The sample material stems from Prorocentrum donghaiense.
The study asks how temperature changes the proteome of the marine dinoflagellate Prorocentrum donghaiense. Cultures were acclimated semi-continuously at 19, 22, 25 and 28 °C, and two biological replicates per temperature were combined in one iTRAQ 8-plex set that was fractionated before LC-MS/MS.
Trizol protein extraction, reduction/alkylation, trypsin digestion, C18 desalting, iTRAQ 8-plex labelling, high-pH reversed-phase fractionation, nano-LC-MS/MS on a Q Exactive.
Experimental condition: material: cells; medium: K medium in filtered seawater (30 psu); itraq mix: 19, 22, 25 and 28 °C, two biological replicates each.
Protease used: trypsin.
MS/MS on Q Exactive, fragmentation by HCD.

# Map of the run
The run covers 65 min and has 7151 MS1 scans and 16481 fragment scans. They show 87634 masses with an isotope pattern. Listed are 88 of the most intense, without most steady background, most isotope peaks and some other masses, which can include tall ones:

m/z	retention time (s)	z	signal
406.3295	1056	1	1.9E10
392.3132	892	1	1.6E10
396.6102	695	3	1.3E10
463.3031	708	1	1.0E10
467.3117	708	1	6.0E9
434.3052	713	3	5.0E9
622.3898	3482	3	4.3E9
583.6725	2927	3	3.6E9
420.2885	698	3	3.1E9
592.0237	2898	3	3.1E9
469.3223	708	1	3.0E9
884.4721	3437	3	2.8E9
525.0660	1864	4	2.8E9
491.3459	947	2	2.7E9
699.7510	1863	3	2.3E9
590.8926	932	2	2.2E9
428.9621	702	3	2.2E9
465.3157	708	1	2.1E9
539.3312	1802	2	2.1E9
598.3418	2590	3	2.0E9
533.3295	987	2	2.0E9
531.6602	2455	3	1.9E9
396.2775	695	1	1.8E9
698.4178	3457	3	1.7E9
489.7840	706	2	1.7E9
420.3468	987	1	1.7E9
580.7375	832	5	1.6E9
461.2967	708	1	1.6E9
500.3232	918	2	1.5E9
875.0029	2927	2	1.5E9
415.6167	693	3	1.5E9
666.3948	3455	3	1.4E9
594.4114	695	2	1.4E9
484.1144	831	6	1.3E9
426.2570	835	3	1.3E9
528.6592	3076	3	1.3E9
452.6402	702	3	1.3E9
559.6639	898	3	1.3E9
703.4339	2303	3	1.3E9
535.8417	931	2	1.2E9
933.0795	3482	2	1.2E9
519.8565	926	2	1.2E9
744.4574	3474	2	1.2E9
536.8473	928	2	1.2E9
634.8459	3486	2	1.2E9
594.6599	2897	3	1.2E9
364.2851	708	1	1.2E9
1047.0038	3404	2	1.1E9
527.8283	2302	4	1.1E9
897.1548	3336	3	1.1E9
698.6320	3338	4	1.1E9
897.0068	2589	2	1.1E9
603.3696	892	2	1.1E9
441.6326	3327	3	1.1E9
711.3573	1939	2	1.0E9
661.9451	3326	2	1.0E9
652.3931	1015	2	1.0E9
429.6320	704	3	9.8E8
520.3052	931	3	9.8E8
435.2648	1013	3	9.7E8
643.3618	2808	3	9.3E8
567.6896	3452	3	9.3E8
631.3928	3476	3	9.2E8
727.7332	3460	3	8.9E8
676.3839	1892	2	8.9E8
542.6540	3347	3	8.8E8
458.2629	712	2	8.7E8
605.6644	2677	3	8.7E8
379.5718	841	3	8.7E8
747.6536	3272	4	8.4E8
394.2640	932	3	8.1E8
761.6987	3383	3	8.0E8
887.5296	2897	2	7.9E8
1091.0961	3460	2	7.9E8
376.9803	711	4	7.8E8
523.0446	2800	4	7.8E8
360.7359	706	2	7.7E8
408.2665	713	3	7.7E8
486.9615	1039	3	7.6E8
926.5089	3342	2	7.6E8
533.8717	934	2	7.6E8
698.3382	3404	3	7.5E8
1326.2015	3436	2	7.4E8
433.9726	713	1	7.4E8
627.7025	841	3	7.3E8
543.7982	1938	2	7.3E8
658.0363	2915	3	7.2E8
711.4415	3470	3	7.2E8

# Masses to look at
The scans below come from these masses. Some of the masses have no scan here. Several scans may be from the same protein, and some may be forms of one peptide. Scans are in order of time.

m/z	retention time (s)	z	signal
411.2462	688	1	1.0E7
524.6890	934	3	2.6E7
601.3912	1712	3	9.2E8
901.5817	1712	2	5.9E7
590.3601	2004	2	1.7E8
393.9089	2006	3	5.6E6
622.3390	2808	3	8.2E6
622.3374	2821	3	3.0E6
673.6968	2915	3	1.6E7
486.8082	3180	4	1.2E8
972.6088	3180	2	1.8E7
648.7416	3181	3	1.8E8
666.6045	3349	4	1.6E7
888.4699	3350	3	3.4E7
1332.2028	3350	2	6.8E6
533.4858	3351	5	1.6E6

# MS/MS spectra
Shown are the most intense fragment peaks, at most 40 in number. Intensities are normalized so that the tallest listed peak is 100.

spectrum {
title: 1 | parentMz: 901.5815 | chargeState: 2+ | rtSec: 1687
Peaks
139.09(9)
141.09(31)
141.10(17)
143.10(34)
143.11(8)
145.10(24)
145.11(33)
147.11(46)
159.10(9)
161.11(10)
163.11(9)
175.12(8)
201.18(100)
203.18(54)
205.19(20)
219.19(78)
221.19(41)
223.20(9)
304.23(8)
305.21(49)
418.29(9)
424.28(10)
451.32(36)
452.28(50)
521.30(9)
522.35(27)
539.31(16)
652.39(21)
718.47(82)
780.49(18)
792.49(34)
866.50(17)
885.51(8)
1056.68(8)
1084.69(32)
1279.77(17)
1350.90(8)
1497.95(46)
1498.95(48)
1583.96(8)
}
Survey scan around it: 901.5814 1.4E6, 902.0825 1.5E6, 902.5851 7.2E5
Proposed peptide: [+304.2054]-FSLK[+304.2054]PVAK[+304.2054]
Assignment confidence: very likely
From: Phosphoglycerate kinase (PCOR1329_LOCUS10514, A0ABN9QEV2, Prorocentrum cordatum)
Peak assignments:
451.32,y1
522.35,y2
718.47,y4
452.28,b1
539.31,b2
652.39,b3
1084.69,b4
521.30,b2-H2O
424.28,a1
305.21,intact tag

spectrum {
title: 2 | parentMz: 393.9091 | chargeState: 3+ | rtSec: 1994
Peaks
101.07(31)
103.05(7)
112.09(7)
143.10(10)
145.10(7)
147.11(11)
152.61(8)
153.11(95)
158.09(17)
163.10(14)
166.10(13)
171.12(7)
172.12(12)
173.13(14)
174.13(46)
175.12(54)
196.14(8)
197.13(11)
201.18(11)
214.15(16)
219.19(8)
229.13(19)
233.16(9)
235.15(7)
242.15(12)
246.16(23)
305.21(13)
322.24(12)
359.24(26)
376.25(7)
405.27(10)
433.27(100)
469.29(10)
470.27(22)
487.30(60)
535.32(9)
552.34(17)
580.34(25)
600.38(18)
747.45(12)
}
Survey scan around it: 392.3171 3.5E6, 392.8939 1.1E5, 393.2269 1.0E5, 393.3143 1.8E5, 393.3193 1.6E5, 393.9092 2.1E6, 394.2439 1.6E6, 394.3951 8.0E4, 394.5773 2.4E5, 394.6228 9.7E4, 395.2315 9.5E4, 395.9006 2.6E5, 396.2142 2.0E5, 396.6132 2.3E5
Proposed peptide: [+304.2054]-QFLQIAR
Assignment confidence: toss-up
Alternatives: [+304.2054]-QFIQLAR [toss-up]
From: 60S ribosomal protein L38 (PMIC02512_LOCUS3965, A0A7S2TF01, Prorocentrum micans)
Peak assignments (top candidate):
175.12,y1
246.16,y2
359.24,y3
487.30,y4
600.38,y5
747.45,y6
433.27,b1
580.34,b2
158.09,y1-NH3
229.13,y2-NH3
469.29,y4-H2O
470.27,y4-NH3
405.27,a1
552.34,a2
214.15,int(LQ-CO)
242.15,int(LQ)
101.07,immonium Q
112.09,immonium R-NH3

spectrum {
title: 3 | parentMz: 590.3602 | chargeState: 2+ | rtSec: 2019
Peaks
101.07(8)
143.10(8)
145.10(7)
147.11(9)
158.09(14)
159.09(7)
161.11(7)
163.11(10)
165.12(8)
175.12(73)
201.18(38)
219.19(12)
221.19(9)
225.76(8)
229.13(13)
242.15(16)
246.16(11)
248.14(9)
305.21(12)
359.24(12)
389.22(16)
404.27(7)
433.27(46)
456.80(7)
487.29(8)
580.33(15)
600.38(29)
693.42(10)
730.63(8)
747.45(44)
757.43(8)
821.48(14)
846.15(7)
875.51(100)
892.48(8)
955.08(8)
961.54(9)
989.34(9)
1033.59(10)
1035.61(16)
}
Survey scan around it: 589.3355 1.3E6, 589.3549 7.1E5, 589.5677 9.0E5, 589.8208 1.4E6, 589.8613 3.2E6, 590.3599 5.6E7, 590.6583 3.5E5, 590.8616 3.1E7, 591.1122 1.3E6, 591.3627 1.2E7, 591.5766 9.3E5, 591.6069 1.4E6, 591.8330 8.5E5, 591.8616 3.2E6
Proposed peptide: [+304.2054]-QFLQIAR
Assignment confidence: toss-up
Alternatives: [+304.2054]-QFIQLAR [toss-up]
From: 60S ribosomal protein L38 (PMIC02512_LOCUS3965, A0A7S2TF01, Prorocentrum micans)
Peak assignments (top candidate):
175.12,y1
246.16,y2
359.24,y3
487.29,y4
600.38,y5
747.45,y6
433.27,b1
580.33,b2
693.42,b3
821.48,b4
158.09,y1-NH3
229.13,y2-NH3
242.15,int(LQ)
389.22,int(FLQ)
101.07,immonium Q
305.21,intact tag

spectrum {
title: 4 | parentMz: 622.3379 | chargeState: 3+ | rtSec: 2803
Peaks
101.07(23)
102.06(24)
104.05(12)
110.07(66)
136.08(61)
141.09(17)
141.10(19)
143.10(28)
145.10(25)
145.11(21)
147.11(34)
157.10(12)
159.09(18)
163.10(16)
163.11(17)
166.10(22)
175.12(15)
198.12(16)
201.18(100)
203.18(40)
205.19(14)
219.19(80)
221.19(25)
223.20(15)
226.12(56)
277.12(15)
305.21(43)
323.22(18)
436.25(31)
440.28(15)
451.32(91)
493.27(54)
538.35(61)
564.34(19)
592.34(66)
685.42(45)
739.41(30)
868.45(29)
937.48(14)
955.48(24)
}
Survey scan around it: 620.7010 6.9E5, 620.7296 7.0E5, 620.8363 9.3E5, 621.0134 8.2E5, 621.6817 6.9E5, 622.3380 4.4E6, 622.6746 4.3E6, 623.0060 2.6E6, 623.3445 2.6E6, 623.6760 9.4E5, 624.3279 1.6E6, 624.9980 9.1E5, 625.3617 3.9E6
Proposed peptide: [+304.2054]-MGVFESPQFSK[+304.2054]
Assignment confidence: near certain
From: Phosphoglycerate kinase (PCOR1329_LOCUS10514, A0ABN9QEV2, Prorocentrum cordatum)
Peak assignments:
451.32,y1
538.35,y2
685.42,y3
436.25,b1
493.27,b2
592.34,b3
739.41,b4
868.45,b5
955.48,b6
937.48,b6-H2O
101.07,immonium Q
102.06,immonium E
104.05,immonium M
305.21,intact tag

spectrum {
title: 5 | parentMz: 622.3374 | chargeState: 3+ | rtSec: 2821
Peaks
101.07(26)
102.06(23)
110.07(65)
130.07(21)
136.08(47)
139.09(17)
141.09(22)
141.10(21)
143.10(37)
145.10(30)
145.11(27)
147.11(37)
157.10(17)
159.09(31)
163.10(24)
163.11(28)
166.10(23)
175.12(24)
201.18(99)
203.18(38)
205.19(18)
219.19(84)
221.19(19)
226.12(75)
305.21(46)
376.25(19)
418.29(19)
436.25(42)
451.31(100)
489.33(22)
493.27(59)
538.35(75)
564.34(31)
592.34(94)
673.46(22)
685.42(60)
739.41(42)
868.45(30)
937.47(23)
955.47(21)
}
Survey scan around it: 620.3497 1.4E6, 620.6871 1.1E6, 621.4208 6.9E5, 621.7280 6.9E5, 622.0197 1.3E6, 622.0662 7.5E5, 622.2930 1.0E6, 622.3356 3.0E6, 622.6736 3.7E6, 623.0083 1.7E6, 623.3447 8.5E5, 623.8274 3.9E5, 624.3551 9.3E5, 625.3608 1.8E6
The same precursor as scan 4 and at about the same time. Shared peaks include scan 4's b2, b3, b4, b5, b6, y1, y2 and y3.
Proposed peptide: [+304.2054]-MGVFESPQFSK[+304.2054]
Assignment confidence: near certain
From: Phosphoglycerate kinase (PCOR1329_LOCUS10514, A0ABN9QEV2, Prorocentrum cordatum)
Peak assignments:
451.31,y1
538.35,y2
685.42,y3
436.25,b1
493.27,b2
592.34,b3
739.41,b4
868.45,b5
955.47,b6
937.47,b6-H2O
101.07,immonium Q
102.06,immonium E
305.21,intact tag

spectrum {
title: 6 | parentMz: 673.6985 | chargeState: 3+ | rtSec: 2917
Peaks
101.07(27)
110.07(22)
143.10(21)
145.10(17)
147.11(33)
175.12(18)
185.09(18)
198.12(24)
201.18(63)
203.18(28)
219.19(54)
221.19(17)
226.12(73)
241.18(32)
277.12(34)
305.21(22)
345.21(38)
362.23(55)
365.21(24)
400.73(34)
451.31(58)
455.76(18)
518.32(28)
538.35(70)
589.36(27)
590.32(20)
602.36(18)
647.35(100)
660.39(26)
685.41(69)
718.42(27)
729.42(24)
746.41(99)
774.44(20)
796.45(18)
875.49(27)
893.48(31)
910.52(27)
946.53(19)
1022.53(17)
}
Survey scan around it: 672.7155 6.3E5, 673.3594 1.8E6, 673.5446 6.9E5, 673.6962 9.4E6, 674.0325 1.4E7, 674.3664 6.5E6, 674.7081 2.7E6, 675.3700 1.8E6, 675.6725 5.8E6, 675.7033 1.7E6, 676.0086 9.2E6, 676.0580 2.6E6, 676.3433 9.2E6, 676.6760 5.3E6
Against scan 4, this peptide measures about 154.08 Da heavier. Shared peaks include that scan's y1, y2 and y3. Shifted by that mass: scan 4's b1 to 590.32 (b3 here), b2 to 647.35 (b4 here), b3 to 746.41 (b5 here), b4 to 893.48 (b6 here), b5 to 1022.53 (b7 here).
Proposed peptide: [+304.2054]-GPMGVFESPQFSK[+304.2054]
Assignment confidence: near certain
From: Phosphoglycerate kinase (PCOR1329_LOCUS10514, A0ABN9QEV2, Prorocentrum cordatum)
Peak assignments:
451.31,y1
538.35,y2
685.41,y3
910.52,y5
455.76,y5++
362.23,b1
590.32,b3
647.35,b4
746.41,b5
893.48,b6
1022.53,b7
796.45,y4-NH3
718.42,a5
185.09,int(SP)
198.12,int(PQ-CO)
226.12,int(PQ)
277.12,int(FE)
101.07,immonium Q
305.21,intact tag

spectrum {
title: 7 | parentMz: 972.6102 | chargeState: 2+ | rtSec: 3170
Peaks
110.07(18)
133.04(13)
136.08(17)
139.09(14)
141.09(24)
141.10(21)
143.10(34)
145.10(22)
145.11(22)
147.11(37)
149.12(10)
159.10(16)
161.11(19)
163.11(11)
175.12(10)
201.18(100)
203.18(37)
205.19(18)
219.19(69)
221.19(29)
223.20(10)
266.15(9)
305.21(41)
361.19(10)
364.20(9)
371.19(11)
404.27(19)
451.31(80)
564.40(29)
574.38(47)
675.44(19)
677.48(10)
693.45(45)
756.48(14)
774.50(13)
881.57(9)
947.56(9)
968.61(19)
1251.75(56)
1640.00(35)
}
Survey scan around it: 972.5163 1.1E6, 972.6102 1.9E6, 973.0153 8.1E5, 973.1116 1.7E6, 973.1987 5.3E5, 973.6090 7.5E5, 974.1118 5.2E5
Proposed peptide: FLK[+304.2054]PSVSGFLLK[+304.2054]
Assignment confidence: near certain
From: Phosphoglycerate kinase (PCOR1329_LOCUS10514, A0ABN9QEV2, Prorocentrum cordatum)
Peak assignments:
451.31,y1
564.40,y2
677.48,y3
881.57,y5
1251.75,y9
693.45,b3
675.44,b3-H2O
371.19,int(PSVS)
305.21,intact tag

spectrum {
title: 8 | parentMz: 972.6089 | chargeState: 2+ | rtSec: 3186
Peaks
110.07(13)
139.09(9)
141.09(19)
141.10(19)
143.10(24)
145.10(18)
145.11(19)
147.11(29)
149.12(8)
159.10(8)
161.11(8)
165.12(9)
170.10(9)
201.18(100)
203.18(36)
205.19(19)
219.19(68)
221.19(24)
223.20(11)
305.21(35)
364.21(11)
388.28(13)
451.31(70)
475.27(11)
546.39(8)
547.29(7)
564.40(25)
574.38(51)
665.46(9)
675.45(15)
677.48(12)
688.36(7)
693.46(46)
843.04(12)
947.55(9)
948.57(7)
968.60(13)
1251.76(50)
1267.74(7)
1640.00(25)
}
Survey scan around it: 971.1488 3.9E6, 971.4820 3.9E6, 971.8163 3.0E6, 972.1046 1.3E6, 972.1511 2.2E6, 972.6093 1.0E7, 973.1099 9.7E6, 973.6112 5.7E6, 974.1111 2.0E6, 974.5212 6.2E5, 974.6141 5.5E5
Same precursor as scan 7 and at about the same time. The peaks in common include that scan's b3, y1, y2, y3 and y9.
Proposed peptide: FLK[+304.2054]PSVSGFLLK[+304.2054]
Assignment confidence: very likely
From: Phosphoglycerate kinase (PCOR1329_LOCUS10514, A0ABN9QEV2, Prorocentrum cordatum)
Peak assignments:
451.31,y1
564.40,y2
677.48,y3
968.60,y6
1251.76,y9
693.46,b3
1267.74,b9
546.39,y2-H2O
675.45,b3-H2O
665.46,a3
305.21,intact tag

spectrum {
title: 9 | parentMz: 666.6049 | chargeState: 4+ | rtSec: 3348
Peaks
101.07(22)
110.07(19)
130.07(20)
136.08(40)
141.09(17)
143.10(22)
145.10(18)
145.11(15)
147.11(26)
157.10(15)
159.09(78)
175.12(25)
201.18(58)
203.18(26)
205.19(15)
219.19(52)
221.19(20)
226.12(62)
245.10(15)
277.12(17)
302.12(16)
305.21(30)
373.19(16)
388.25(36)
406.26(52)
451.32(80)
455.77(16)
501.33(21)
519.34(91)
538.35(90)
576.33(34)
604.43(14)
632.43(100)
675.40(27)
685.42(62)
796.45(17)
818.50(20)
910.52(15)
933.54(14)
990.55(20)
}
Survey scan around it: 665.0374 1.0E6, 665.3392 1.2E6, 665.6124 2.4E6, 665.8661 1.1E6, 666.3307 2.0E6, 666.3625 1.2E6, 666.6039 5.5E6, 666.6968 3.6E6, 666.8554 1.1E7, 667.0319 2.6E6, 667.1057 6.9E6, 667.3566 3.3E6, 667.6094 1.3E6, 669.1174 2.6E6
Against scan 6, the neutral mass is about 644.32 Da heavier. Recurring here: scan 6's y1, y2, y3, y5 and y5++.
Proposed peptide: [+304.2054]-TIIWN[+0.9840]GPM[+15.9949]GVFESPQFSK[+304.2054]
Assignment confidence: very likely
From: Phosphoglycerate kinase (PCOR1329_LOCUS10514, A0ABN9QEV2, Prorocentrum cordatum)
Peak assignments:
451.32,y1
538.35,y2
685.42,y3
910.52,y5
455.77,y5++
406.26,b1
519.34,b2
632.43,b3
818.50,b4
933.54,b5
990.55,b6
796.45,y4-NH3
501.33,b2-H2O
604.43,a3
157.10,int(GV)
226.12,int(PQ)
245.10,int(PM[+15.9949])
277.12,int(FE)
302.12,int(GPM[+15.9949])
101.07,immonium Q
159.09,immonium W
305.21,intact tag

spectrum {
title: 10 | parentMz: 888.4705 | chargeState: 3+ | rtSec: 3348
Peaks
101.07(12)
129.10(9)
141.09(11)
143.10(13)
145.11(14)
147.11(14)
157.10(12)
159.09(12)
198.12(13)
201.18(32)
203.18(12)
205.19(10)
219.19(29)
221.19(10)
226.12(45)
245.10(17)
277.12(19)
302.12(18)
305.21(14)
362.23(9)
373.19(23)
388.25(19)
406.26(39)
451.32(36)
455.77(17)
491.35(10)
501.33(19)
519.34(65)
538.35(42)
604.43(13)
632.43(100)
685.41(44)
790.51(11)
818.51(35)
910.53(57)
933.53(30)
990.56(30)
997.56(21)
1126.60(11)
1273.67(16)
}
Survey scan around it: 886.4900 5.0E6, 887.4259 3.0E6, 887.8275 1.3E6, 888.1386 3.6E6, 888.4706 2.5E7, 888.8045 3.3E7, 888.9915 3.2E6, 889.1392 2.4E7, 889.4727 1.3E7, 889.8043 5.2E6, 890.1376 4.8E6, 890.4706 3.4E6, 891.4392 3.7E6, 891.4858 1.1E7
The same neutral mass as scan 9, in a different charge state and at about the same time. The peaks in common include that scan's b4, b5, b6, y1, y2, y3, y5 and y5++.
Proposed peptide: [+304.2054]-TIIWN[+0.9840]GPM[+15.9949]GVFESPQFSK[+304.2054]
Assignment confidence: very likely
From: Phosphoglycerate kinase (PCOR1329_LOCUS10514, A0ABN9QEV2, Prorocentrum cordatum)
Peak assignments:
451.32,y1
538.35,y2
685.41,y3
910.53,y5
455.77,y5++
997.56,y6
1126.60,y7
1273.67,y8
406.26,b1
519.34,b2
632.43,b3
818.51,b4
933.53,b5
990.56,b6
501.33,b2-H2O
491.35,a2
604.43,a3
790.51,a4
129.10,int(GV-CO)
157.10,int(GV)
198.12,int(PQ-CO)
226.12,int(PQ)
245.10,int(PM[+15.9949])
277.12,int(FE)
302.12,int(GPM[+15.9949])
101.07,immonium Q
159.09,immonium W
305.21,intact tag

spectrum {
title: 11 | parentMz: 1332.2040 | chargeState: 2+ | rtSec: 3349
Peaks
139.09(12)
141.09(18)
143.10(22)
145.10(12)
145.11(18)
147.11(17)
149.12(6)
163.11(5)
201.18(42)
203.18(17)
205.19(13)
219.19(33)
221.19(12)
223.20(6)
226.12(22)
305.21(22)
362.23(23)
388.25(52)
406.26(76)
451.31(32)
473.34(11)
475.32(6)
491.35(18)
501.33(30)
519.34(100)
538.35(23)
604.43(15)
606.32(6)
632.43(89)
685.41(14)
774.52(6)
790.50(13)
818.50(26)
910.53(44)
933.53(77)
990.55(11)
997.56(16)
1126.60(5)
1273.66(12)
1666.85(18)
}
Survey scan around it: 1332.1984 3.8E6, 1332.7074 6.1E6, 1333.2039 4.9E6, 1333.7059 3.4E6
The same neutral mass as scan 9, at another charge and at about the same time. Shared peaks include that scan's b3, b4, b5, b6, y1, y2, y3 and y5.
Proposed peptide: [+304.2054]-TIIWN[+0.9840]GPM[+15.9949]GVFESPQFSK[+304.2054]
Assignment confidence: very likely
From: Phosphoglycerate kinase (PCOR1329_LOCUS10514, A0ABN9QEV2, Prorocentrum cordatum)
Peak assignments:
451.31,y1
538.35,y2
685.41,y3
910.53,y5
997.56,y6
1126.60,y7
1273.66,y8
406.26,b1
519.34,b2
632.43,b3
818.50,b4
933.53,b5
990.55,b6
1666.85,b12
501.33,b2-H2O
491.35,a2
604.43,a3
790.50,a4
226.12,int(PQ)
305.21,intact tag

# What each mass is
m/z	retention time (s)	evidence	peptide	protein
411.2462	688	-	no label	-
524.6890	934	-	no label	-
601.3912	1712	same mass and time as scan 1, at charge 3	[+304.2054]-FSLK[+304.2054]PVAK[+304.2054]	Phosphoglycerate kinase (A0ABN9QEV2)
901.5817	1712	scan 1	[+304.2054]-FSLK[+304.2054]PVAK[+304.2054]	Phosphoglycerate kinase (A0ABN9QEV2)
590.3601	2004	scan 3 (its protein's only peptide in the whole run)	[+304.2054]-QFLQIAR (I or L uncertain)	60S ribosomal protein L38 (A0A7S2TF01) (rests on one peptide)
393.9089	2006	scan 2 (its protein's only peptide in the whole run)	[+304.2054]-QFLQIAR (I or L uncertain)	60S ribosomal protein L38 (A0A7S2TF01) (rests on one peptide)
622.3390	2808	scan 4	[+304.2054]-MGVFESPQFSK[+304.2054]	Phosphoglycerate kinase (A0ABN9QEV2)
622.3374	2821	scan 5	[+304.2054]-MGVFESPQFSK[+304.2054]	Phosphoglycerate kinase (A0ABN9QEV2)
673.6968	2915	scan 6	[+304.2054]-GPMGVFESPQFSK[+304.2054]	Phosphoglycerate kinase (A0ABN9QEV2)
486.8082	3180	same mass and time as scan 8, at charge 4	FLK[+304.2054]PSVSGFLLK[+304.2054]	Phosphoglycerate kinase (A0ABN9QEV2)
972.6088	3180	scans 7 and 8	FLK[+304.2054]PSVSGFLLK[+304.2054]	Phosphoglycerate kinase (A0ABN9QEV2)
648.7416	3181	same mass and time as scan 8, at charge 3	FLK[+304.2054]PSVSGFLLK[+304.2054]	Phosphoglycerate kinase (A0ABN9QEV2)
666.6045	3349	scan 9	[+304.2054]-TIIWN[+0.9840]GPM[+15.9949]GVFESPQFSK[+304.2054]	Phosphoglycerate kinase (A0ABN9QEV2)
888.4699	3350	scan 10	[+304.2054]-TIIWN[+0.9840]GPM[+15.9949]GVFESPQFSK[+304.2054]	Phosphoglycerate kinase (A0ABN9QEV2)
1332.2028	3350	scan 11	[+304.2054]-TIIWN[+0.9840]GPM[+15.9949]GVFESPQFSK[+304.2054]	Phosphoglycerate kinase (A0ABN9QEV2)
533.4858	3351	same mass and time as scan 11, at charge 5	[+304.2054]-TIIWN[+0.9840]GPM[+15.9949]GVFESPQFSK[+304.2054]	Phosphoglycerate kinase (A0ABN9QEV2)

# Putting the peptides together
- Scans 1, 4, 5, 6, 7, 8, 9, 10 and 11: 5 peptides of Phosphoglycerate kinase (PCOR1329_LOCUS10514, A0ABN9QEV2, Prorocentrum cordatum). These scans cover residues 156-173, 337-344 and 429-440 of its 2367 residues.